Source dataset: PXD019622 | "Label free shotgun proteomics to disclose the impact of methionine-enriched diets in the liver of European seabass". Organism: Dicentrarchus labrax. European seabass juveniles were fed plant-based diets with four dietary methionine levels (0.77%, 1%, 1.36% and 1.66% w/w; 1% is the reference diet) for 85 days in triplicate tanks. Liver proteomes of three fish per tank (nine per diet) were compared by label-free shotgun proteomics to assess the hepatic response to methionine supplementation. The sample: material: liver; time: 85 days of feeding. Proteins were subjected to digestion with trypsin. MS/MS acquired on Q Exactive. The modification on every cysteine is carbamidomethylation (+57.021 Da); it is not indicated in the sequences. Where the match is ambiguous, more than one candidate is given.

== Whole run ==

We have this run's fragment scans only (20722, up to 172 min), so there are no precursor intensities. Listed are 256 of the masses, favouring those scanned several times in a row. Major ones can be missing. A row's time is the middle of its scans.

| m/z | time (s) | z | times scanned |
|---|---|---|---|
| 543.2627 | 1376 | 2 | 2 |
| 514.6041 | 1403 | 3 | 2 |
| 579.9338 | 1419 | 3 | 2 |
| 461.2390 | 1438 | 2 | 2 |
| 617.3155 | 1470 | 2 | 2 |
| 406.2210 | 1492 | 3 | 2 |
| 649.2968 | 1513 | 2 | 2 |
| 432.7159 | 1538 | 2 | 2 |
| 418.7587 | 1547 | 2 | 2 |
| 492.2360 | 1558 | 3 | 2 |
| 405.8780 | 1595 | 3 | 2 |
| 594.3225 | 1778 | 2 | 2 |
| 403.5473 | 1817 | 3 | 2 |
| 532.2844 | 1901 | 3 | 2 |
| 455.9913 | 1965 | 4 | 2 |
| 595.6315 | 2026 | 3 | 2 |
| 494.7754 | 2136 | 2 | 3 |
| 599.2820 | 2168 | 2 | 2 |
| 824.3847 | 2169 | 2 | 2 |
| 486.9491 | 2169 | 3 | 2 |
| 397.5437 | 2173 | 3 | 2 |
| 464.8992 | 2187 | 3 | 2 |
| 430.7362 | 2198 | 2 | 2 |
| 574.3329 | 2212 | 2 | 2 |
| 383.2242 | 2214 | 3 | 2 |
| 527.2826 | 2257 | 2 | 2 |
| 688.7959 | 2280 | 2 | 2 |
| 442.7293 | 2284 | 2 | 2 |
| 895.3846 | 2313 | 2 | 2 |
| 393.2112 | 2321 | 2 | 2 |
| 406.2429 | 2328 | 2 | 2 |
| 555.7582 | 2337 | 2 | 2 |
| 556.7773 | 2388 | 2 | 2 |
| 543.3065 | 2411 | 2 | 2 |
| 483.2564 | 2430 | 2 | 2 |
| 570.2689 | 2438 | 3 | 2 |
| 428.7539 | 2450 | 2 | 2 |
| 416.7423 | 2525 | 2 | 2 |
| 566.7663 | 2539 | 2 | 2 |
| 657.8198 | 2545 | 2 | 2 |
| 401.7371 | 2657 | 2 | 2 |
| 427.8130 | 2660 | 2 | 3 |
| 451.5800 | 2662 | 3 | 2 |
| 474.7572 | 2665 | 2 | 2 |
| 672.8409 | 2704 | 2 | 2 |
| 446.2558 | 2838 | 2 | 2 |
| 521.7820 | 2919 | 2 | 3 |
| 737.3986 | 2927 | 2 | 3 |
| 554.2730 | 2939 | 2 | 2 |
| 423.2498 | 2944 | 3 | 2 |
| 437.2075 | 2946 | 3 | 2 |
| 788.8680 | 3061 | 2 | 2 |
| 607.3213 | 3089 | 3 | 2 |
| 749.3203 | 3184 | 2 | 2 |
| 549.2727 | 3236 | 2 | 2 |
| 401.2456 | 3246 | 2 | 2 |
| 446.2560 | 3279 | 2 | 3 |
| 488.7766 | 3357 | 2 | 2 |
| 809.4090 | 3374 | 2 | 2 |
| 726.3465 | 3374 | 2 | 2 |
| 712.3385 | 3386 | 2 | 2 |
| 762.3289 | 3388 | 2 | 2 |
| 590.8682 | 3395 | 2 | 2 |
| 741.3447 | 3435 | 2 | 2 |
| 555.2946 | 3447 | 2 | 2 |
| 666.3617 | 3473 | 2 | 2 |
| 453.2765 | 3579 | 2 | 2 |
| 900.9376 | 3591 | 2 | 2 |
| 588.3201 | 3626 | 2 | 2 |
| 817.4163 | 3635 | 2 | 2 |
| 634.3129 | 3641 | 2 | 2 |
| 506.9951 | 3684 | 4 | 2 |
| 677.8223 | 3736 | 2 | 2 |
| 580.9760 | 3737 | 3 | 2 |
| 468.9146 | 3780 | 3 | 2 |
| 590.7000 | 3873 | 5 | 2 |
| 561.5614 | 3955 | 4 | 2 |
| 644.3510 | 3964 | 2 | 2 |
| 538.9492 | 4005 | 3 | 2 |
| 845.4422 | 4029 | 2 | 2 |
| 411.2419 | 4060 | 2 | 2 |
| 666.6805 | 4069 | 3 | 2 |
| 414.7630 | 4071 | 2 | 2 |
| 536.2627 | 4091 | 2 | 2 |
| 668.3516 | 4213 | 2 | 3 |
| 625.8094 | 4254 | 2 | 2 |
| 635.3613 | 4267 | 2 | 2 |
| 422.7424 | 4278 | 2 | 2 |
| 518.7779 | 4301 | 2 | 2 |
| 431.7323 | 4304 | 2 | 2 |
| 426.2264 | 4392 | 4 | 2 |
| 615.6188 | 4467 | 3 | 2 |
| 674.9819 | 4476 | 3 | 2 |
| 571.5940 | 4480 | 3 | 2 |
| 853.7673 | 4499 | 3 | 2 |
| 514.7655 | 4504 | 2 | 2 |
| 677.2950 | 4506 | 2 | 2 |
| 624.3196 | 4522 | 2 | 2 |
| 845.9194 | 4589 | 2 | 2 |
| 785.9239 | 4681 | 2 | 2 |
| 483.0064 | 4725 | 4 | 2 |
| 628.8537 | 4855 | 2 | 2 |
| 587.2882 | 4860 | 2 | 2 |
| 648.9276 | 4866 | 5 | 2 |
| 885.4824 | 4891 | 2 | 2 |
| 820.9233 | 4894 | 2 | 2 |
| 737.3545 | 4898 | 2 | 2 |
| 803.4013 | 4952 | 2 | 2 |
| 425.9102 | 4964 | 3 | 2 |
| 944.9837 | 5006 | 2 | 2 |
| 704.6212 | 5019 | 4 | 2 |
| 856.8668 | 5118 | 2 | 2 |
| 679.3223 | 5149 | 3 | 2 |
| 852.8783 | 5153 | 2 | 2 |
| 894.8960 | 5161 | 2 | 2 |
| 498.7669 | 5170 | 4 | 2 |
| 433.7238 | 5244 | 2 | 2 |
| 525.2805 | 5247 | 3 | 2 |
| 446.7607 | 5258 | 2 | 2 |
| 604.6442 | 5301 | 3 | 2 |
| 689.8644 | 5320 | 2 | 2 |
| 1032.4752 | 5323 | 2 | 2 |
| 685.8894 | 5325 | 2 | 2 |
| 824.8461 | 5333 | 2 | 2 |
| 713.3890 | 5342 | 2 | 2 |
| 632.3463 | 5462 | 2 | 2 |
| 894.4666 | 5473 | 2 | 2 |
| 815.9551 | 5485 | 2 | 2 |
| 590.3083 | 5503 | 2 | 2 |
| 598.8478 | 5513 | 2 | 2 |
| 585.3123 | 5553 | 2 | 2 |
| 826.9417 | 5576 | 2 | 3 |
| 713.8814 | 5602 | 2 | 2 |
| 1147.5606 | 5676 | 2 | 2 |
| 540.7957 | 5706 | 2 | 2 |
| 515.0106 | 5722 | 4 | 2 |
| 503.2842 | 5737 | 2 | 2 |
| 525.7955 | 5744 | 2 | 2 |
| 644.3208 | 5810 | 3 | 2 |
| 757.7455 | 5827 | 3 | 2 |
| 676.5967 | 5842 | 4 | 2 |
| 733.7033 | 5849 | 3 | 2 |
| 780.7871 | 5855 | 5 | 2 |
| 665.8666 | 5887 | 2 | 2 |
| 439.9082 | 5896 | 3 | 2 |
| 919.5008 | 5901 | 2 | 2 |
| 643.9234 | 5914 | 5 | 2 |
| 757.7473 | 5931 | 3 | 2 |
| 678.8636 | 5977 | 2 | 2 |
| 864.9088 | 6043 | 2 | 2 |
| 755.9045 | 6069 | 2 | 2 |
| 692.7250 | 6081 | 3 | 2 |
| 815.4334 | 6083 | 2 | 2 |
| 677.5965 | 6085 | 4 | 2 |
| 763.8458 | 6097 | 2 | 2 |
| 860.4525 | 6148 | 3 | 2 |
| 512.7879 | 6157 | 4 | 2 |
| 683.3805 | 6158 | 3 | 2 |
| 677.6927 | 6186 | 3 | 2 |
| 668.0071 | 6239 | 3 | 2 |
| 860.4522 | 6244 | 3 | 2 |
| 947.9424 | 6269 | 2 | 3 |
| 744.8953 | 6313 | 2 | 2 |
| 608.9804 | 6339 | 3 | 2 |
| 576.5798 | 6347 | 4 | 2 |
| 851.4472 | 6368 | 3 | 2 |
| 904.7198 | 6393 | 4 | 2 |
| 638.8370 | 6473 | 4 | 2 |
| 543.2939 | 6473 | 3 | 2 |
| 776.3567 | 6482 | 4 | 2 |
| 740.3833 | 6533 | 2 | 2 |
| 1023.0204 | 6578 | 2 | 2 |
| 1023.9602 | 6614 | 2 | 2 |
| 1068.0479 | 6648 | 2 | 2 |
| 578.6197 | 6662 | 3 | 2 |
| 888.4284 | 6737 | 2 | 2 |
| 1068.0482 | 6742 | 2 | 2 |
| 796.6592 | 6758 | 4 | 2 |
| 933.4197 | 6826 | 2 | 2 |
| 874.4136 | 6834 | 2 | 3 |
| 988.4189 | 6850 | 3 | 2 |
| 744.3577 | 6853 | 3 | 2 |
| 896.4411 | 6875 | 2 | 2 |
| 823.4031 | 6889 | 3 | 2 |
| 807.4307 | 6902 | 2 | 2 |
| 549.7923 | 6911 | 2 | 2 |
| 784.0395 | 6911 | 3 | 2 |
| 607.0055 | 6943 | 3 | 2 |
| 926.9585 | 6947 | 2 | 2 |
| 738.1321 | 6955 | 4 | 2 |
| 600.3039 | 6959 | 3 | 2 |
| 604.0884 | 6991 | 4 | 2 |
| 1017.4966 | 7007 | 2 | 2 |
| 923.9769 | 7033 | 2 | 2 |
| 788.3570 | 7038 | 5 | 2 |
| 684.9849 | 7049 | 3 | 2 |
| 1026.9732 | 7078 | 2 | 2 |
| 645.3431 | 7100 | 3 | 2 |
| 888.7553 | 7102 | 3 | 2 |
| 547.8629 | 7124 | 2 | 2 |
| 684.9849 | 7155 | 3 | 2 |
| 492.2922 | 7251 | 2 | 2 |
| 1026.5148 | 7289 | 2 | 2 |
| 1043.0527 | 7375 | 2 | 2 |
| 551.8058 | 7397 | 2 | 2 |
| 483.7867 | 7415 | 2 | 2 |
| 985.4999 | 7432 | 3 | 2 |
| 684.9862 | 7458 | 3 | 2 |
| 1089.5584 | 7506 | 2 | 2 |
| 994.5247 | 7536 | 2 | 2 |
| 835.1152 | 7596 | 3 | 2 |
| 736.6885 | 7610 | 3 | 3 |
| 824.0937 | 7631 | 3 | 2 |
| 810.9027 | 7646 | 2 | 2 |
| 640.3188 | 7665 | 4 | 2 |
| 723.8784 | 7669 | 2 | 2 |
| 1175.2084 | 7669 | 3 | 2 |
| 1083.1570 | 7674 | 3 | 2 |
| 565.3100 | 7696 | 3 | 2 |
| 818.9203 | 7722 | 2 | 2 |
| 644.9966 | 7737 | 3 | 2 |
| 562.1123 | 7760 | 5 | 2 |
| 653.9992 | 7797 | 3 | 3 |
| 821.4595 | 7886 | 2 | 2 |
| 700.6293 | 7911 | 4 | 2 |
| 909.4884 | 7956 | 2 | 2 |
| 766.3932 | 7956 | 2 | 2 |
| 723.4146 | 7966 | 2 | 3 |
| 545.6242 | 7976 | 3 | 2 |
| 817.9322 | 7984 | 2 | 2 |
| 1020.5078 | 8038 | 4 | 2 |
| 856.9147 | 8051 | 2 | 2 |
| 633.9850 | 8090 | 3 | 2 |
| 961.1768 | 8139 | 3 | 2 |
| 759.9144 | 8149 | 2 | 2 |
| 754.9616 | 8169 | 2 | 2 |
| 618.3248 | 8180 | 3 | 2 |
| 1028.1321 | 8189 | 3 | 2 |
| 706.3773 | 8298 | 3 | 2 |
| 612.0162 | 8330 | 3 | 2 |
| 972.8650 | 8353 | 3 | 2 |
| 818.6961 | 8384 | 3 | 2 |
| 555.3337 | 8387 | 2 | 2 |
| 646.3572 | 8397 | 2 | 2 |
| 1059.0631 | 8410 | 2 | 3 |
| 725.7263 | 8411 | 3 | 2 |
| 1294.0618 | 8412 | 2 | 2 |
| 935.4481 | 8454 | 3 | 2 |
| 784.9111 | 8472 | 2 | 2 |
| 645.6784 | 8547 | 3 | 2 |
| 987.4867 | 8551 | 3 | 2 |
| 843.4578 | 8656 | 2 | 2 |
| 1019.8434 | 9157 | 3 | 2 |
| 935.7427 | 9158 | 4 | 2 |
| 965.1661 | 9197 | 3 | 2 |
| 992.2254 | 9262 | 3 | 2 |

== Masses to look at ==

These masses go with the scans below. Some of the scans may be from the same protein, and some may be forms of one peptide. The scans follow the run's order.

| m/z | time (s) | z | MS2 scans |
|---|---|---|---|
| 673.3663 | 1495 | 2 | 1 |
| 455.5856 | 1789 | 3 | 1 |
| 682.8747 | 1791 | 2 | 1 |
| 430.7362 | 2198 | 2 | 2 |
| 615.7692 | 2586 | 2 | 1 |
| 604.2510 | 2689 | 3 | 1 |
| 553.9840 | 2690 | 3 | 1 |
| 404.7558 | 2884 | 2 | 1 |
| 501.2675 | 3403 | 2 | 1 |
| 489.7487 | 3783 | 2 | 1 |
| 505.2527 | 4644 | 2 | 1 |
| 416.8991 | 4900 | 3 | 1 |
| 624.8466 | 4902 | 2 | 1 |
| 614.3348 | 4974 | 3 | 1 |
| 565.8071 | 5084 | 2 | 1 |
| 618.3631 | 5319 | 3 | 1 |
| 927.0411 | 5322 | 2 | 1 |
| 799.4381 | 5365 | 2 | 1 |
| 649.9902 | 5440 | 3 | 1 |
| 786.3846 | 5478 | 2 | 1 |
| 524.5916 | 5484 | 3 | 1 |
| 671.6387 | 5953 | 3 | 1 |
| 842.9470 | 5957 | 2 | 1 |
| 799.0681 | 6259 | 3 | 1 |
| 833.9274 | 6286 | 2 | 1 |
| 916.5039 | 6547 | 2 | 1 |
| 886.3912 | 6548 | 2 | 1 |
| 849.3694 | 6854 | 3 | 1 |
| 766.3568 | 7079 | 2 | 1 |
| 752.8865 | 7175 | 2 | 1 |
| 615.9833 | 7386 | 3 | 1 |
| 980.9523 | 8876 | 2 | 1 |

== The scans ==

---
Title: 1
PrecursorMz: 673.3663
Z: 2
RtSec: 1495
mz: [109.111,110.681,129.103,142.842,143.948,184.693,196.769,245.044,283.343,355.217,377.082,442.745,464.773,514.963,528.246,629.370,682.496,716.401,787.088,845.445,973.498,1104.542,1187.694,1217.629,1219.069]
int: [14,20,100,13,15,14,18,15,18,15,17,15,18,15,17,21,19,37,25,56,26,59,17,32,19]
Top candidate: KLMQESGVAVQR, very strong
Peaks accounted for:
ion	m/z
b3-H2O	355.22
y6	629.37
y7	716.40
y8	845.45
y9	973.50
y10	1104.54
y11	1217.63

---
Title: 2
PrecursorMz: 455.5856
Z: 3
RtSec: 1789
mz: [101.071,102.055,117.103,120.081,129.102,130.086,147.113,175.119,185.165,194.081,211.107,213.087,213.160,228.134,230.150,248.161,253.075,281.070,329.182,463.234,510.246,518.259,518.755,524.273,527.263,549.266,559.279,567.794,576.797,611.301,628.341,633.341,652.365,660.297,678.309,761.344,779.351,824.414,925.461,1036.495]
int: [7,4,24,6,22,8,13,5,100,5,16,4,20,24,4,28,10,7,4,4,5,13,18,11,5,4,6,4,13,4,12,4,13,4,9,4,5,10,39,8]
Top candidate: VIVQTGDKFETK, very strong
Peaks accounted for:
ion	m/z
Imm-Q	101.07
Imm-E	102.06
Imm-F	120.08
y1-H2O	129.10
y1-NH3	130.09
y1	147.11
a2	185.17
b2	213.16
internal VQ	228.13
y2-H2O	230.15
y2	248.16
internal VQT	329.18
y8 2+	463.23
y9-H2O 2+	518.26
y9-NH3 2+	518.76
y4	524.27
y9 2+	527.26
y10-H2O 2+	567.79
y10 2+	576.80
y11 2+	633.34
y5	652.37
y7	824.41
y8	925.46
y9-NH3	1036.50

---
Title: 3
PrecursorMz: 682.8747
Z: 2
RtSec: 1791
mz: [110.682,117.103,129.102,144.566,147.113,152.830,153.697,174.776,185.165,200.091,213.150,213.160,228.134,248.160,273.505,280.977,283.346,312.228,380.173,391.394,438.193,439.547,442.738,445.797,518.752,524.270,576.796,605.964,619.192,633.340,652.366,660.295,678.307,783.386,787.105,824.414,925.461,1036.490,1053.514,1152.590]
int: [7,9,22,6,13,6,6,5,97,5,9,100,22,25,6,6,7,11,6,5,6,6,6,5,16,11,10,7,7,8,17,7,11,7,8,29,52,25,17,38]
Same neutral mass as scan 2, in a different charge state and at about the same time. Recurring here: scan 2's y1, y2, y4, y5, y7, y8, y10 2+ and y11 2+.
Top candidate: VIVQTGDKFETK, very strong
Peaks accounted for:
ion	m/z
y1-H2O	129.10
y1	147.11
a2	185.17
b2	213.16
internal VQ	228.13
y2	248.16
b3	312.23
y9-NH3 2+	518.75
y4	524.27
y10 2+	576.80
y11 2+	633.34
y5	652.37
y7	824.41
y8	925.46
y9-NH3	1036.49
y9	1053.51
y10	1152.59

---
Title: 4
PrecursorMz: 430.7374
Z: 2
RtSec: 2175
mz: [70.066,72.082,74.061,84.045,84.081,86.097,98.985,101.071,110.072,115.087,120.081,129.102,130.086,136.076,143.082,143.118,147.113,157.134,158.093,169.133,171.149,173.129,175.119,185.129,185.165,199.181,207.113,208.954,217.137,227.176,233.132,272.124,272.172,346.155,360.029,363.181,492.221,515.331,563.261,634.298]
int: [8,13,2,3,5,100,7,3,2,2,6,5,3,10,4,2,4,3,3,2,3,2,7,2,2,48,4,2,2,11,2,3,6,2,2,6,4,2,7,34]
Top candidate: LIAAEMGR, very strong
Peaks accounted for:
ion	m/z
Imm-E-H2O	84.05
Imm-L/I	86.10
internal AA-CO	115.09
internal AA	143.08
internal IA-CO	157.13
y1-NH3	158.09
y1	175.12
internal IA	185.13
a2	199.18
b2	227.18
internal AAE	272.12
y3-NH3	346.16
y3	363.18
y4	492.22
y5	563.26
y6	634.30

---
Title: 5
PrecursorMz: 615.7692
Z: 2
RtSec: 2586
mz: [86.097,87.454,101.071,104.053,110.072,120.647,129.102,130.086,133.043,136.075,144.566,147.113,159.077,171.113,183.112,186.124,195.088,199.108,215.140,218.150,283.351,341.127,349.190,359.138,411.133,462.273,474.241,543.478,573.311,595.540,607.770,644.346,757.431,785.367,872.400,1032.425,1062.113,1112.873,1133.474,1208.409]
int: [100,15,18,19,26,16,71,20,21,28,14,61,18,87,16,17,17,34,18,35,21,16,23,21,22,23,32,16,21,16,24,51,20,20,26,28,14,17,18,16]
Top candidate: PTCSYCIMAK, very strong
Peaks accounted for:
ion	m/z
Imm-L/I	86.10
Imm-M	104.05
y1-H2O	129.10
y1-NH3	130.09
Imm-C(cam)	133.04
Imm-Y	136.08
y1	147.11
a2	171.11
b2	199.11
y2	218.15
b3-H2O	341.13
y3	349.19
b3	359.14
internal CSY	411.13
y4	462.27
y6	785.37
y7	872.40
y8	1032.43
y9	1133.47

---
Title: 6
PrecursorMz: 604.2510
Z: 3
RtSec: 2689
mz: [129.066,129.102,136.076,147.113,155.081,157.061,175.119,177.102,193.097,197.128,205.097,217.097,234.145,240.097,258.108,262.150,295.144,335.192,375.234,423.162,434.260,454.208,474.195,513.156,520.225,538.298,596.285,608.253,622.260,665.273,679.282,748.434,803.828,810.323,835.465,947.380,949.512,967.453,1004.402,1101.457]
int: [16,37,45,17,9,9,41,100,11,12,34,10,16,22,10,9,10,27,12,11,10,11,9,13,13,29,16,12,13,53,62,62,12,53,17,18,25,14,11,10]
Top candidate: GFGGYGGGGPGHMGGGMSDR, very strong
Peaks accounted for:
ion	m/z
Imm-Y	136.08
internal GP	155.08
y1	175.12
a2	177.10
b2	205.10
y9 2+	474.20
y13 2+	608.25
y6	622.26
y15 2+	665.27
y7	679.28
y18 2+	803.83
y8	810.32
y9	947.38
y10	1004.40
y11	1101.46

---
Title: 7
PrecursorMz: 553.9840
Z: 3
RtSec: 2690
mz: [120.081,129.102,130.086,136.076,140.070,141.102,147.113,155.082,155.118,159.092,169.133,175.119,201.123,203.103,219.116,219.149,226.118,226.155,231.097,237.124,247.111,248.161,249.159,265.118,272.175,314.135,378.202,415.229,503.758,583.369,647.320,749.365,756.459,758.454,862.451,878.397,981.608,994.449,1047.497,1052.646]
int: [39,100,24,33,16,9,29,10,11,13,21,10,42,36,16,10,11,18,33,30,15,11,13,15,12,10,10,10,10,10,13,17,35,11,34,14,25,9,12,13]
Top candidate: TETYIAPKPQAVITK, very strong
Peaks accounted for:
ion	m/z
y1-H2O	129.10
y1-NH3	130.09
Imm-Y	136.08
y1	147.11
a2	203.10
b2	231.10
y2	248.16
b3-H2O	314.14
internal TYI	378.20
y11 2+	583.37
y7	756.46
y9	981.61
y10	1052.65

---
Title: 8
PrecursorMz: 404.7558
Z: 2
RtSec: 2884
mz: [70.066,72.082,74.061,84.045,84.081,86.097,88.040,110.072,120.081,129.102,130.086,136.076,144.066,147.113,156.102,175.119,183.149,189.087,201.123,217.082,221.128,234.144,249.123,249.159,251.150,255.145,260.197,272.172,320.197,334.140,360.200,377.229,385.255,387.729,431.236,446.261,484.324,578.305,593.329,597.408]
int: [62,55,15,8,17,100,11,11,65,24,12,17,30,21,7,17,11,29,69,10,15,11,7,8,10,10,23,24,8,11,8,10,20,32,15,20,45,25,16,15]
Top candidate: NPLVIPR, very strong
Peaks accounted for:
ion	m/z
Imm-P	70.07
Imm-V	72.08
Imm-L/I	86.10
y1	175.12
y2-NH3	255.15
y2	272.17
y3	385.26
y4	484.32
y5	597.41

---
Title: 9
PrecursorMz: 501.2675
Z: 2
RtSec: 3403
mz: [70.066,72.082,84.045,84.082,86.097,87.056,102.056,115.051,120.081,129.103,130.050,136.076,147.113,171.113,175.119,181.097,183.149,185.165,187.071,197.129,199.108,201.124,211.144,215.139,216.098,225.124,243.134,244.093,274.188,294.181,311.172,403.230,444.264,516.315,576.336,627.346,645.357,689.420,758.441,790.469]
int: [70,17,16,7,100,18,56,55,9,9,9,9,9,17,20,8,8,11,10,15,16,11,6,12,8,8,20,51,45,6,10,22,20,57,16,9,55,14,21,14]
Top candidate: GGELELEVR, very strong
Peaks accounted for:
ion	m/z
Imm-V	72.08
Imm-E-H2O	84.05
Imm-L/I	86.10
a2	87.06
Imm-E	102.06
b2	115.05
y1	175.12
internal GE	187.07
internal EL-CO	215.14
a3	216.10
internal EL-H2O	225.12
internal EL	243.13
b3	244.09
y2	274.19
y3	403.23
y4	516.32
y5-H2O	627.35
y5	645.36
y6	758.44

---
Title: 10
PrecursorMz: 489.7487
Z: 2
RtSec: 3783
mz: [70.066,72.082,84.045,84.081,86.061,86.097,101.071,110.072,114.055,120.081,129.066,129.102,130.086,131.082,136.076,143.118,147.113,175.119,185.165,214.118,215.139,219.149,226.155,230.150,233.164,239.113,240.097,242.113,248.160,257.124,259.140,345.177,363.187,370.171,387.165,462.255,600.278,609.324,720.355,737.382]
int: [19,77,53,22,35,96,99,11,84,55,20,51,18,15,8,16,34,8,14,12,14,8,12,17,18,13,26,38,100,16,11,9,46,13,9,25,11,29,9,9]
Top candidate: (+42.01)-AQQFVDTK, very strong
Peaks accounted for:
ion	m/z
Imm-V	72.08
Imm-Q-NH3	84.05
Imm-K-NH3	84.08
a1	86.06
Imm-Q	101.07
b1	114.06
Imm-F	120.08
y1-H2O	129.10
y1-NH3	130.09
y1	147.11
a2	214.12
y2-H2O	230.15
b2	242.11
y2	248.16
internal QQ	257.12
y3-H2O	345.18
y3	363.19
b3	370.17
y4	462.26
y5	609.32
y6-NH3	720.36
y6	737.38

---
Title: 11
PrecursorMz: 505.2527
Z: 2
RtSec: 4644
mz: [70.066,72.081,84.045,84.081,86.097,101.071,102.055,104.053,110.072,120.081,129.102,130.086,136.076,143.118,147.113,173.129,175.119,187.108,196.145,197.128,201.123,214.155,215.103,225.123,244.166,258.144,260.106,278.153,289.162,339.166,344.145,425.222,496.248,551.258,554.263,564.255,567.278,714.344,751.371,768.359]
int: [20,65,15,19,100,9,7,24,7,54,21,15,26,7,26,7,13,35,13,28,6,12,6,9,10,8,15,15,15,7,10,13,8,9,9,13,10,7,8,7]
Top candidate: QLDVEFMK, very strong
Peaks accounted for:
ion	m/z
Imm-V	72.08
Imm-E-H2O	84.05
Imm-K-NH3	84.08
Imm-L/I	86.10
a1	101.07
Imm-E	102.06
Imm-M	104.05
Imm-F	120.08
y1-H2O	129.10
y1-NH3	130.09
y1	147.11
internal DV-CO	187.11
a2	214.16
internal DV	215.10
b2-NH3	225.12
y2	278.15
b3-H2O	339.17
internal DVE	344.15
y3	425.22
precursor-H2O 2+	496.25
y4	554.26
b5-H2O	567.28
b6-H2O	714.34
y6	768.36

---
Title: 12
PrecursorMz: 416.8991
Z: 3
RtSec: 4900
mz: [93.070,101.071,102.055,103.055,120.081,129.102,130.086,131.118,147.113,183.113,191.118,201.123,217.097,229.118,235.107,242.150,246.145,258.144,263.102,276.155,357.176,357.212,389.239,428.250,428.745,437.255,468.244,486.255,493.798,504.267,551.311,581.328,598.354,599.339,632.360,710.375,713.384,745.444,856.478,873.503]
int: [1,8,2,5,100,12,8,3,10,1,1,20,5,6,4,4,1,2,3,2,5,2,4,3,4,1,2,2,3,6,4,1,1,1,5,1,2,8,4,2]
Top candidate: FDLQLKDLEK, very strong
Peaks accounted for:
ion	m/z
Imm-Q	101.07
Imm-E	102.06
Imm-F	120.08
y1-H2O	129.10
y1-NH3	130.09
y1	147.11
internal DL-CO	201.12
internal DL	229.12
a2	235.11
internal LQ	242.15
y2-H2O	258.14
b2	263.10
y2	276.16
internal DLQ	357.18
internal LKD	357.21
y3	389.24
y7-H2O 2+	428.25
y7-NH3 2+	428.75
y7 2+	437.26
y4-H2O	486.26
y8 2+	493.80
y4	504.27
y9 2+	551.31
y5	632.36
y6	745.44
y7-NH3	856.48
y7	873.50

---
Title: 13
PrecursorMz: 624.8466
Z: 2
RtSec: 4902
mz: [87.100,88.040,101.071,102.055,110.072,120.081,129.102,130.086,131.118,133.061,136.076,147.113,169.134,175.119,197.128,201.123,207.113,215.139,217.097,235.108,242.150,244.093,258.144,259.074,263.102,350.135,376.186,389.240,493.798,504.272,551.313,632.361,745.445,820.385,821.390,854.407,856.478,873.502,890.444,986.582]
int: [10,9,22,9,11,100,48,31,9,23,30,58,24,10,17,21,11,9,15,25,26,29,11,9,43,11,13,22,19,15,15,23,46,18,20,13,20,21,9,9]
Same neutral mass as scan 12, in a different charge state and at about the same time. Shared peaks include that scan's b2, y1, y3, y5, y6, y7, y8 2+ and y9 2+.
Top candidate: FDLQLKDLEK, very strong
Peaks accounted for:
ion	m/z
Imm-D	88.04
Imm-Q	101.07
Imm-E	102.06
Imm-F	120.08
y1-H2O	129.10
y1-NH3	130.09
y1	147.11
a2	235.11
internal LQ	242.15
y2-H2O	258.14
b2	263.10
b3	376.19
y3	389.24
y8 2+	493.80
y9 2+	551.31
y5	632.36
y6	745.45
y7-NH3	856.48
y7	873.50
y8	986.58

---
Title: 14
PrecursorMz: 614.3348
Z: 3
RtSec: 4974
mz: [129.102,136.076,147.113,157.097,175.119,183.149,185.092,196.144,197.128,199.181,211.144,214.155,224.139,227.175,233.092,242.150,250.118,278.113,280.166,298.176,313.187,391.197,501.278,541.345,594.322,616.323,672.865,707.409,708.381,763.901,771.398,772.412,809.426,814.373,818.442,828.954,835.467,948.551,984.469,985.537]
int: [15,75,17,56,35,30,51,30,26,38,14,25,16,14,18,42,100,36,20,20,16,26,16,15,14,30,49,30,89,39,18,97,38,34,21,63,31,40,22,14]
Top candidate: SPLQALTEAETQQLRR, strong
Peaks accounted for:
ion	m/z
a2	157.10
y1	175.12
internal PL-CO	183.15
b2	185.09
internal PL	211.14
internal LQ-CO	214.16
internal LQ	242.15
b3-H2O	280.17
b3	298.18
internal LQA	313.19
y8 2+	501.28
y10 2+	616.32
y11 2+	672.87
y12 2+	708.38
y13-NH3 2+	763.90
y13 2+	772.41
y14 2+	828.95

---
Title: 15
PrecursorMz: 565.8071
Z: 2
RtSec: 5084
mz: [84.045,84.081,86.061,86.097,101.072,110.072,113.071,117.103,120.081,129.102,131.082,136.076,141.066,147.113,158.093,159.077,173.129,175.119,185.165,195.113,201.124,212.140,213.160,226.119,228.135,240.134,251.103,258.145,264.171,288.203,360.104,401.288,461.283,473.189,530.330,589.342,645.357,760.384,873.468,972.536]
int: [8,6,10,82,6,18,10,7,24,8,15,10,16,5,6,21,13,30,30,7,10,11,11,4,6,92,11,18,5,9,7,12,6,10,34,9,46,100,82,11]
Top candidate: GTVLDDELLR, very strong
Peaks accounted for:
ion	m/z
Imm-E-H2O	84.05
Imm-L/I	86.10
a2	131.08
b2-H2O	141.07
y1-NH3	158.09
b2	159.08
internal TV-CO	173.13
y1	175.12
internal VL-CO	185.17
internal TV	201.12
internal VL	213.16
b3-H2O	240.13
b3	258.15
y2	288.20
internal DDE	360.10
y3	401.29
internal LDDE	473.19
y4	530.33
y5	645.36
y6	760.38
y7	873.47
y8	972.54

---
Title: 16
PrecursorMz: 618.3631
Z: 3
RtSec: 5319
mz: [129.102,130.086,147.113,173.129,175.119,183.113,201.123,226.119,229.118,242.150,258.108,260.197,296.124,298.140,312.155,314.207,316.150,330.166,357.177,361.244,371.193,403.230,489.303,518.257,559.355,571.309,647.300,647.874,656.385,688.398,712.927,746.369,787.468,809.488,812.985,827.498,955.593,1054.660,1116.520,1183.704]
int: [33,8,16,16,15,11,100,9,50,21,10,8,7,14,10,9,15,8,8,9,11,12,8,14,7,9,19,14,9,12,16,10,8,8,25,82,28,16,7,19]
Top candidate: VESLLQEVKPQIQTLK, very strong
Peaks accounted for:
ion	m/z
y1-H2O	129.10
y1-NH3	130.09
y1	147.11
a2	201.12
internal PQ	226.12
b2	229.12
internal LQ	242.15
internal QE	258.11
y2	260.20
b3-H2O	298.14
internal ESL-H2O	312.16
internal SLL	314.21
b3	316.15
internal ESL	330.17
internal QEV	357.18
y3	361.24
internal LQE	371.19
y4	489.30
y11-NH3 2+	647.87
y11 2+	656.39
y12 2+	712.93
y7-H2O	809.49
y14 2+	812.99
y7	827.50
y8	955.59
y9	1054.66
y10	1183.70

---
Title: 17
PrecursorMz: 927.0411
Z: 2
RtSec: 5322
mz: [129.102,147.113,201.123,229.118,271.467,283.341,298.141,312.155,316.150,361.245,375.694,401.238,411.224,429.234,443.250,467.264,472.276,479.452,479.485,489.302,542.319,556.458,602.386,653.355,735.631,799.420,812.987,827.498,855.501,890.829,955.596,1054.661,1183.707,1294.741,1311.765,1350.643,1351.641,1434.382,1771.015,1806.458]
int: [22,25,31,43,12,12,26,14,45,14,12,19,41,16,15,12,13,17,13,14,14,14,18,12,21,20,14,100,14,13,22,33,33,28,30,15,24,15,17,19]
The same neutral mass as scan 16, in a different charge state and at about the same time. Shared peaks include scan 16's y1, y3, y4, y7, y8, y9, y10 and y14 2+.
Top candidate: VESLLQEVKPQIQTLK, very strong
Peaks accounted for:
ion	m/z
y1-H2O	129.10
y1	147.11
a2	201.12
b2	229.12
b3-H2O	298.14
b3	316.15
y3	361.25
a4	401.24
b4-H2O	411.22
b4	429.23
internal ESLL	443.25
internal PQIQ	467.26
y4-NH3	472.28
y4	489.30
b5	542.32
y5	602.39
b6-NH3	653.36
b7	799.42
y14 2+	812.99
y7	827.50
y8	955.60
y9	1054.66
y10	1183.71
y11-NH3	1294.74
y11	1311.77

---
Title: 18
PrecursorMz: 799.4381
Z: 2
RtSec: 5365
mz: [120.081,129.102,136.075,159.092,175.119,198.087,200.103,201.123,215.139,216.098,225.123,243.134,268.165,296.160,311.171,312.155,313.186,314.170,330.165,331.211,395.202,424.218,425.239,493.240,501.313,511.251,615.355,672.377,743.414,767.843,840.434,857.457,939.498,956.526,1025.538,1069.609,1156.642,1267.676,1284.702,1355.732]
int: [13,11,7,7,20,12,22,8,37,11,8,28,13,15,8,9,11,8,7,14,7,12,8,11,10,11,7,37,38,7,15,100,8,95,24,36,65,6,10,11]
Top candidate: ELAQSLVNAGNGLGVR, very strong
Peaks accounted for:
ion	m/z
y1	175.12
internal QS-H2O	198.09
internal AQ	200.10
internal SL	201.12
a2	215.14
internal QS	216.10
b2-H2O	225.12
b2	243.13
b3-H2O	296.16
internal LAQ	313.19
b3	314.17
y3	331.21
b4-H2O	424.22
y5	501.31
b5-H2O	511.25
y6	615.36
y7	672.38
y8	743.41
y9-NH3	840.43
y9	857.46
y10-NH3	939.50
y10	956.53
y11	1069.61
y12	1156.64
y13	1284.70
y14	1355.73

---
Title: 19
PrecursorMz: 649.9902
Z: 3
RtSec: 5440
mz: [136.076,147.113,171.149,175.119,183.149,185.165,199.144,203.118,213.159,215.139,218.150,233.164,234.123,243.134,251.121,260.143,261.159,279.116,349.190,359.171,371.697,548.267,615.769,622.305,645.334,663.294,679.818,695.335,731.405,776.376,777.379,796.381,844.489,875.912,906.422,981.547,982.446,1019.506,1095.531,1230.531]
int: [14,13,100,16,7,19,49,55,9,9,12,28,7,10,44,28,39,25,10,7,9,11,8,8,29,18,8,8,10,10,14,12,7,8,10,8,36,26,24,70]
Compared with scan 5, the neutral mass is about 717.42 Da heavier. Recurring here: that scan's y1, y2 and y3.
Top candidate: VVLFMKPTCSYCIMAK, strong
Peaks accounted for:
ion	m/z
Imm-Y	136.08
y1	147.11
a2	171.15
b2	199.14
y2	218.15
y3	349.19
y10 2+	615.77
y5	622.31
y11 2+	679.82
y10	1230.53

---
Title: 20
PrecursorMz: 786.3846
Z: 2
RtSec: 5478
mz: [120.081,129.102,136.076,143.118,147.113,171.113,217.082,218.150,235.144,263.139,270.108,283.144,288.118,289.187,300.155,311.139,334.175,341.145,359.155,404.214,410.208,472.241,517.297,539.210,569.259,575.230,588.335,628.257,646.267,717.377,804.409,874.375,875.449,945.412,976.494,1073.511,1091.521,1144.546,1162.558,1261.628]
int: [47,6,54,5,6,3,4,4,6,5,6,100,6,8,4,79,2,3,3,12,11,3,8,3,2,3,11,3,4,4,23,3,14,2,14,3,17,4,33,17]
Top candidate: FYVADTASEALDAAK, very strong
Peaks accounted for:
ion	m/z
Imm-F	120.08
y1-H2O	129.10
Imm-Y	136.08
internal VA-CO	143.12
y1	147.11
internal VA	171.11
internal DT	217.08
y2	218.15
internal YV-CO	235.14
internal YV	263.14
internal ADT-H2O	270.11
a2	283.14
internal ADT	288.12
y3	289.19
internal ALD	300.16
b2	311.14
internal YVA	334.18
internal ADTA	359.16
y4	404.21
b3	410.21
y5	517.30
y6	588.34
y7	717.38
y8	804.41
y9	875.45
y10	976.49
y11-H2O	1073.51
y11	1091.52
y12-H2O	1144.55
y12	1162.56
y13	1261.63

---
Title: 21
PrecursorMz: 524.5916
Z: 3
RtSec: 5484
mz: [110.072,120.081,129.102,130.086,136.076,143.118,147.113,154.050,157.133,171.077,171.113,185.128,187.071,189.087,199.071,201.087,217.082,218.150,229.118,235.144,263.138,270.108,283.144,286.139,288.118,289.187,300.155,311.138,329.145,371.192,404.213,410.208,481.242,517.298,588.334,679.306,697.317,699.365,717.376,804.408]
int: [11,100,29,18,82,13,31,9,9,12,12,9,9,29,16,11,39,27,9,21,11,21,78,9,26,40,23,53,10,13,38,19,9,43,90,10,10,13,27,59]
Same neutral mass as scan 20, in a different charge state and at about the same time. The peaks in common include that scan's y1, y2, y3, y4, y5, y6, y7 and y8.
Top candidate: FYVADTASEALDAAK, very strong
Peaks accounted for:
ion	m/z
Imm-F	120.08
y1-H2O	129.10
y1-NH3	130.09
Imm-Y	136.08
internal VA-CO	143.12
y1	147.11
internal AL-CO	157.13
internal VA	171.11
internal AL	185.13
internal AD	187.07
internal DT-CO	189.09
internal DT-H2O	199.07
internal EA	201.09
internal DT	217.08
y2	218.15
internal LD	229.12
internal YV-CO	235.14
internal YV	263.14
internal ADT-H2O	270.11
a2	283.14
internal VAD	286.14
internal ADT	288.12
y3	289.19
internal ALD	300.16
b2	311.14
internal ALDA	371.19
y4	404.21
b3	410.21
b4	481.24
y5	517.30
y6	588.33
b6-H2O	679.31
b6	697.32
y7-H2O	699.37
y7	717.38
y8	804.41

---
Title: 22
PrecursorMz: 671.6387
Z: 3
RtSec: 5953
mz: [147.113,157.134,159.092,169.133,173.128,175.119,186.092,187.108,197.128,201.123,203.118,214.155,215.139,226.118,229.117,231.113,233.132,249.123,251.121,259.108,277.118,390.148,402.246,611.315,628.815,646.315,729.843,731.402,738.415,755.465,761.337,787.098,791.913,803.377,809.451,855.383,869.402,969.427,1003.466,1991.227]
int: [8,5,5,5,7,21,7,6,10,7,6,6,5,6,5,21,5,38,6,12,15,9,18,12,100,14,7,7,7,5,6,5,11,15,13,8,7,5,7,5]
Top candidate: EFMFSDPRELDEDNIR, very strong
Peaks accounted for:
ion	m/z
y1	175.12
internal LD-CO	201.12
internal LD	229.12
a2	249.12
b2-H2O	259.11
b2	277.12
b3-H2O	390.15
y3	402.25
internal PRELD	611.32
y10 2+	628.82
y5	646.32
y12 2+	729.84
y6	761.34
y13 2+	803.38
y8	1003.47

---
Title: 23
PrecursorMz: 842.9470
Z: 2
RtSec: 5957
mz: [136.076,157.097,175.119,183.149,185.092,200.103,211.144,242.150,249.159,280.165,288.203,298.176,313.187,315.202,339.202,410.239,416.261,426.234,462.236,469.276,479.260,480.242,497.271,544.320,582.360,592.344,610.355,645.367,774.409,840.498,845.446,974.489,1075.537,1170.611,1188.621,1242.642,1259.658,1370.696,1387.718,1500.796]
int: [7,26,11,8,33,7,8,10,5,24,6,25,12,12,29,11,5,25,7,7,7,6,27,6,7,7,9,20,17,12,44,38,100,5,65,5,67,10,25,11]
Relative to scan 14, the neutral mass is about 156.10 Da lighter. The peaks in common include scan 14's b2, b3 and y1.
Top candidate: SPLQALTEAETQQLR, very strong
Peaks accounted for:
ion	m/z
a2	157.10
y1	175.12
internal PL-CO	183.15
b2	185.09
internal QA	200.10
internal PL	211.14
internal LQ	242.15
b3-H2O	280.17
y2	288.20
b3	298.18
internal LQA	313.19
internal PLQ	339.20
internal PLQA	410.24
y3	416.26
b4	426.23
a5	469.28
b5-H2O	479.26
b5-NH3	480.24
b5	497.27
y4	544.32
a6	582.36
b6-H2O	592.34
b6	610.36
y5	645.37
y6	774.41
y7	845.45
y8	974.49
y9	1075.54
y10-H2O	1170.61
y10	1188.62
y11-NH3	1242.64
y11	1259.66
y12-NH3	1370.70
y12	1387.72
y13	1500.80

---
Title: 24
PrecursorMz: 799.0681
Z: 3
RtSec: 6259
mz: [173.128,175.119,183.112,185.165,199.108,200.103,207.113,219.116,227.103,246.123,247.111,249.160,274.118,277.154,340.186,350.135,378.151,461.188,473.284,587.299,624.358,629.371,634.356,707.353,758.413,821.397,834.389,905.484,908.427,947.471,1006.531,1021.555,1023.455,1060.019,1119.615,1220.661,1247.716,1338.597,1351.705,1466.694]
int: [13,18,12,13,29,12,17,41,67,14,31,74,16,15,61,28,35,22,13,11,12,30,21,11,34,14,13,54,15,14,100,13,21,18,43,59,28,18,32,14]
Top candidate: YLPELLAEKDSLDSSFTHAMK, strong
Peaks accounted for:
ion	m/z
a2	249.16
b2	277.15
y5	587.30
y7	821.40
y8	908.43
y9	1023.46
y19 2+	1060.02
y12	1338.60
y13	1466.69

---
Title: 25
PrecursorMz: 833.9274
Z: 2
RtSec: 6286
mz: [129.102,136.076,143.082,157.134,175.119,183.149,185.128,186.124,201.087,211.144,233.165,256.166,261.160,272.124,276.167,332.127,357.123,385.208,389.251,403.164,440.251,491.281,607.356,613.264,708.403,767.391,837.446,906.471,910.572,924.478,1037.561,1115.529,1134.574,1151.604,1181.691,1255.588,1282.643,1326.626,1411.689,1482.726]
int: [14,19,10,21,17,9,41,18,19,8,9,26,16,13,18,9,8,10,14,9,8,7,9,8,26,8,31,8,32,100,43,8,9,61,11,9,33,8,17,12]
Top candidate: IAAEMNLSETAFITR, very strong
Peaks accounted for:
ion	m/z
internal AA	143.08
a2	157.13
y1	175.12
b2	185.13
internal AE	201.09
internal FI-CO	233.17
b3	256.17
internal FI	261.16
internal AAE	272.12
y2	276.17
internal AEM	332.13
b4	385.21
y3	389.25
internal AAEM	403.16
y5	607.36
b6-NH3	613.26
y6	708.40
y7	837.45
y8-H2O	906.47
y8	924.48
y9	1037.56
y10-NH3	1134.57
y10	1151.60
y11	1282.64
y12	1411.69
y13	1482.73

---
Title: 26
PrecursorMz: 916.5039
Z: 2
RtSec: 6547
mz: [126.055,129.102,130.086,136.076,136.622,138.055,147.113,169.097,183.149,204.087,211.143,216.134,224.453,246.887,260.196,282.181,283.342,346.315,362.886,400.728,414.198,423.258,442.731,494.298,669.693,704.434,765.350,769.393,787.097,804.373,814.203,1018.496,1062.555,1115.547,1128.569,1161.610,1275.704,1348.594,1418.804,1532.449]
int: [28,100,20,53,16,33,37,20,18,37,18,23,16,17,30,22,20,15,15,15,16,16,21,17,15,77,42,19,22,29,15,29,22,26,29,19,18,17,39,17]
Top candidate: (-17.03)-QSSKPYLQNVPLAYLK, strong
Peaks accounted for:
ion	m/z
y1-H2O	129.10
y1-NH3	130.09
Imm-Y	136.08
y1	147.11
y2	260.20
internal PLA	282.18
b4	414.20
y3	423.26
y4	494.30
y6	704.43
b7-H2O	769.39
b10	1128.57
y12	1418.80

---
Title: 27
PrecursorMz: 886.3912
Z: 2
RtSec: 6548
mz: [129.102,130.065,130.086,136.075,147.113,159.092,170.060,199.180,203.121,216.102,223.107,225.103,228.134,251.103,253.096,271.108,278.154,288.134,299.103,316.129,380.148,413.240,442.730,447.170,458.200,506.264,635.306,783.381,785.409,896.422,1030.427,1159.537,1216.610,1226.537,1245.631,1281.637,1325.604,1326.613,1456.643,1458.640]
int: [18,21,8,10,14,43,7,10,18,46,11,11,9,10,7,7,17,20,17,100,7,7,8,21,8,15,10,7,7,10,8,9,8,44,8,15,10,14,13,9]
Top candidate: WEMVSNENFEEVMK, very strong
Peaks accounted for:
ion	m/z
y1-H2O	129.10
y1-NH3	130.09
y1	147.11
Imm-W	159.09
y2	278.15
a2	288.13
b2	316.13
b3	447.17
y4	506.26
y5	635.31
y7	896.42
y10	1226.54
y11	1325.60
y11 13C	1326.61
y12	1456.64

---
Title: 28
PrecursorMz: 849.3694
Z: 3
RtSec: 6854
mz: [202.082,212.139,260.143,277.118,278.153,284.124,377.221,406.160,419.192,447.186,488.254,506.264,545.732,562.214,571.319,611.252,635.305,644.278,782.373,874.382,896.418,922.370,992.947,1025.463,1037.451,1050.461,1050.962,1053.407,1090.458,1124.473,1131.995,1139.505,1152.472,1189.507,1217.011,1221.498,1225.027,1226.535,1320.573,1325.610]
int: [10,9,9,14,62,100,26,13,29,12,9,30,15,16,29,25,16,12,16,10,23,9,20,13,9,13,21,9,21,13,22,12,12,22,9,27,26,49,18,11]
Against scan 27, the neutral mass is about 774.32 Da heavier. Recurring here: that scan's y2, y4, y5, y7, y10 and y11. Moved by the same mass: scan 27's b2 to 1090.46 (b9 here), b3 to 1221.50 (b10 here).
Top candidate: PADYN(+0.98)GRWEMVSNENFEEVMK, very strong
Peaks accounted for:
ion	m/z
internal SN	202.08
y2-H2O	260.14
internal FE	277.12
y2	278.15
b3	284.12
y3	377.22
internal FEE	406.16
a4	419.19
b4	447.19
y4-H2O	488.25
y4	506.26
b9 2+	545.73
b5	562.21
b10 2+	611.25
y5	635.31
y6	782.37
y7	896.42
y16 2+	992.95
y8	1025.46
y17 2+	1050.46
y17 2+ 13C	1050.96
b9	1090.46
y18 2+	1132.00
y9	1139.51
y19 2+	1189.51
b10	1221.50
y20 2+	1225.03
y10	1226.54
b11	1320.57
y11	1325.61

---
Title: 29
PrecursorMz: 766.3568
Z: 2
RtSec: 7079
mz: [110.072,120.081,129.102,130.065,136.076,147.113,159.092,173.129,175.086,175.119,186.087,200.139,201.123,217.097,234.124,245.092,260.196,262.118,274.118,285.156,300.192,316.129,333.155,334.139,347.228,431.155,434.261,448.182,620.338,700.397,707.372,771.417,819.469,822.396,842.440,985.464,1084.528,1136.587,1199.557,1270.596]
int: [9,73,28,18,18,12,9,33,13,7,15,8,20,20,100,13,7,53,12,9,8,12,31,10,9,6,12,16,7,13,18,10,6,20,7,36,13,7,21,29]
Top candidate: NFADVYDSWSSIK, very strong
Peaks accounted for:
ion	m/z
Imm-F	120.08
y1-H2O	129.10
Imm-Y	136.08
y1	147.11
Imm-W	159.09
internal SI-CO	173.13
internal SI	201.12
a2	234.12
b2-NH3	245.09
y2	260.20
b2	262.12
internal SW	274.12
b3-NH3	316.13
b3	333.16
internal FAD	334.14
y3	347.23
b4-NH3	431.16
y4	434.26
b4	448.18
y5	620.34
y6	707.37
y7	822.40
y8	985.46
y9	1084.53
y10	1199.56
y11	1270.60

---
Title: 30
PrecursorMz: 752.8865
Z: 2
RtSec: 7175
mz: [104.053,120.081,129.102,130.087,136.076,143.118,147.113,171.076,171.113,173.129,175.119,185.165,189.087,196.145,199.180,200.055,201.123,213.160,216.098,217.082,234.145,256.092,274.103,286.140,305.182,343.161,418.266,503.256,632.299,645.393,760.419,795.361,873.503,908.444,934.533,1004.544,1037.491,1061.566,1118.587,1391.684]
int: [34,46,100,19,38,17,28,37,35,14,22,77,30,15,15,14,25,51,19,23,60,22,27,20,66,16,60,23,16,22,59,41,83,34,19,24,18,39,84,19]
Top candidate: unidentified

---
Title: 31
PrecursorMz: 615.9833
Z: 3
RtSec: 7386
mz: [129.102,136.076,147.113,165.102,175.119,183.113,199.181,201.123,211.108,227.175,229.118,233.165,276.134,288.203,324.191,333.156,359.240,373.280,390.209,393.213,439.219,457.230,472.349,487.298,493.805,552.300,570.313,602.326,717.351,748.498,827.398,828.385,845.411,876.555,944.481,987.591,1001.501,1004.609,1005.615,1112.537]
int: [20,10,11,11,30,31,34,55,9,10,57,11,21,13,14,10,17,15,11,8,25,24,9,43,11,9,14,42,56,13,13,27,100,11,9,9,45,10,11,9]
Top candidate: EVIDIFQGVQDDQALR, very strong
Peaks accounted for:
ion	m/z
y1	175.12
a2	201.12
b2-H2O	211.11
b2	229.12
internal FQ	276.13
y2	288.20
b3-H2O	324.19
internal FQG	333.16
y3	359.24
b4-H2O	439.22
b4	457.23
y4	487.30
b5-H2O	552.30
b5	570.31
y5	602.33
y6	717.35
y7-H2O	827.40
y7-NH3	828.39
y7	845.41
y8	944.48
y9	1001.50
y10-NH3	1112.54
Likely interfering peptide: LLQQYLVLLK [z=2] - y1 147.11, b2 227.18, y3 373.28, y4 472.35, y6 748.50, y7 876.56, y8 1004.61

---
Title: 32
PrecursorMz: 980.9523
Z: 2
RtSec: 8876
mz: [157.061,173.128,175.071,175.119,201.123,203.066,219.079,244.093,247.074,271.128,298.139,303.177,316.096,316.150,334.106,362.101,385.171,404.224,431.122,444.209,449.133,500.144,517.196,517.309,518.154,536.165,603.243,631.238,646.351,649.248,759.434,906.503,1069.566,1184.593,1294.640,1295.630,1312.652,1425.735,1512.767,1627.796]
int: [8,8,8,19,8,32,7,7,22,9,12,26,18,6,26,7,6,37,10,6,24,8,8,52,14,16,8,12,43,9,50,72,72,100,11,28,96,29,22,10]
Top candidate: SDMDSLQDYFLELTGAR, very strong
Peaks accounted for:
ion	m/z
internal SL-CO	173.13
a2	175.07
y1	175.12
internal SL	201.12
b2	203.07
internal DM-CO	219.08
internal QD	244.09
internal DM	247.07
internal DSL-H2O	298.14
y3	303.18
b3-H2O	316.10
internal DSL	316.15
b3	334.11
internal DMD	362.10
y4	404.22
b4-H2O	431.12
internal DSLQ	444.21
b4	449.13
y5	517.31
b5-H2O	518.15
b5	536.17
b6-H2O	631.24
y6	646.35
b6	649.25
y7	759.43
y8	906.50
y9	1069.57
y10	1184.59
y11-H2O	1294.64
y11-NH3	1295.63
y11	1312.65
y12	1425.74
y13	1512.77
y14	1627.80

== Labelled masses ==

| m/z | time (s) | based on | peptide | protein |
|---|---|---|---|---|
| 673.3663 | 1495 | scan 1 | KLMQESGVAVQR | SUCLG2 |
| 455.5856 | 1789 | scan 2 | VIVQTGDKFETK | RBP2 |
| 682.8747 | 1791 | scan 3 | VIVQTGDKFETK | RBP2 |
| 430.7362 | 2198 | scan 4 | LIAAEMGR | ethanolamine kinase (A0A8P4G6S4) |
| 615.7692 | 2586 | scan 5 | PTCSYCIMAK | GLRX1 |
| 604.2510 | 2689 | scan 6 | GFGGYGGGGPGHMGGGMSDR | myef2 |
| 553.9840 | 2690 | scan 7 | TETYIAPKPQAVITK | Dila-UA |
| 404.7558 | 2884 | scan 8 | NPLVIPR | Insulin-like growth factor binding protein, acid labile subunit (A0A8C4ISS9) |
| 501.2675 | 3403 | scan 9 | GGELELEVR | Phenazine biosynthesis like protein domain containing (A0A8P4KPN2) |
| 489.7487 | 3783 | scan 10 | (+42.01)-AQQFVDTK | GLRX1 |
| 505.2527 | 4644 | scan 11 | QLDVEFMK | Neuronal-specific septin-3 (A0A8P4KMV9) |
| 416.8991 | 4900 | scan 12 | FDLQLKDLEK | Small ribosomal subunit protein uS8 (A0A8C4HZ83) |
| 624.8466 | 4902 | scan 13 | FDLQLKDLEK | Small ribosomal subunit protein uS8 (A0A8C4HZ83) |
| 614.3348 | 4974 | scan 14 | SPLQALTEAETQQLRR | hoga1 |
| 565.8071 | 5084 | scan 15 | GTVLDDELLR | ethanolamine kinase (A0A8P4G6S4) |
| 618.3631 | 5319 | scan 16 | VESLLQEVKPQIQTLK | psme1 |
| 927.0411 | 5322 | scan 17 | VESLLQEVKPQIQTLK | psme1 |
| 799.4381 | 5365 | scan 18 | ELAQSLVNAGNGLGVR | Thymidine phosphorylase (A0A8P4GJB3) |
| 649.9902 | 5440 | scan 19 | VVLFMKPTCSYCIMAK | GLRX1 |
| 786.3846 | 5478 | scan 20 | FYVADTASEALDAAK | SUCLG2 |
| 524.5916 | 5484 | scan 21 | FYVADTASEALDAAK | SUCLG2 |
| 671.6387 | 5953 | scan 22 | EFMFSDPRELDEDNIR | cotl1 |
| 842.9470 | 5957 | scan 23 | SPLQALTEAETQQLR | hoga1 |
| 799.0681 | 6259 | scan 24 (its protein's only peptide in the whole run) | YLPELLAEKDSLDSSFTHAMK | khdrbs1b (rests on one peptide) |
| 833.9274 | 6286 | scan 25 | IAAEMNLSETAFITR | Phenazine biosynthesis like protein domain containing (A0A8P4KPN2) |
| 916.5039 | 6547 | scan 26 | (-17.03)-QSSKPYLQNVPLAYLK | ndufa10 |
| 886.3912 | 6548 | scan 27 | WEMVSNENFEEVMK | RBP2 |
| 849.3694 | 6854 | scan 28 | PADYN(+0.98)GRWEMVSNENFEEVMK | RBP2 |
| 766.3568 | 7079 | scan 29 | NFADVYDSWSSIK | gla |
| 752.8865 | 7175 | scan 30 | not assigned | - |
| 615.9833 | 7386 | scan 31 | EVIDIFQGVQDDQALR | SUCLG2 |
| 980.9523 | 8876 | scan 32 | SDMDSLQDYFLELTGAR | GLRX1 |

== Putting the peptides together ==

- Scans 1, 20, 21 and 31: 3 peptides of Succinate--CoA ligase [GDP-forming] subunit beta, mitochondrial (SUCLG2, A0A8P4GB30). These scans cover residues 47-73 and 200-215 of its 440 residues.
- Scans 2, 3, 27 and 28: 3 peptides of Cellular retinoic acid-binding protein 1 (RBP2, A0A8P4K162). These scans cover residues 2-22 and 42-53 of its 135 residues.
- Scans 4 and 15: 2 peptides of ethanolamine kinase (LOC127352879, A0A8P4G6S4). These scans cover residues 120-129 and 136-143 of its 398 residues.
- Scans 5, 10, 19 and 32: 4 peptides of Glutaredoxin-1 (GLRX1, E6ZG15). These scans cover residues 2-9, 15-30 and 52-68 of its 105 residues.
- Scans 9 and 25: 2 peptides of Phenazine biosynthesis like protein domain containing (LOC127351116, A0A8P4KPN2). These scans cover residues 42-56 and 262-270 of its 291 residues.
- Scans 14 and 23: 2 peptides of 4-hydroxy-2-oxoglutarate aldolase, mitochondrial (hoga1, A0A8C4DU53). These scans cover residues 305-320 of its 328 residues.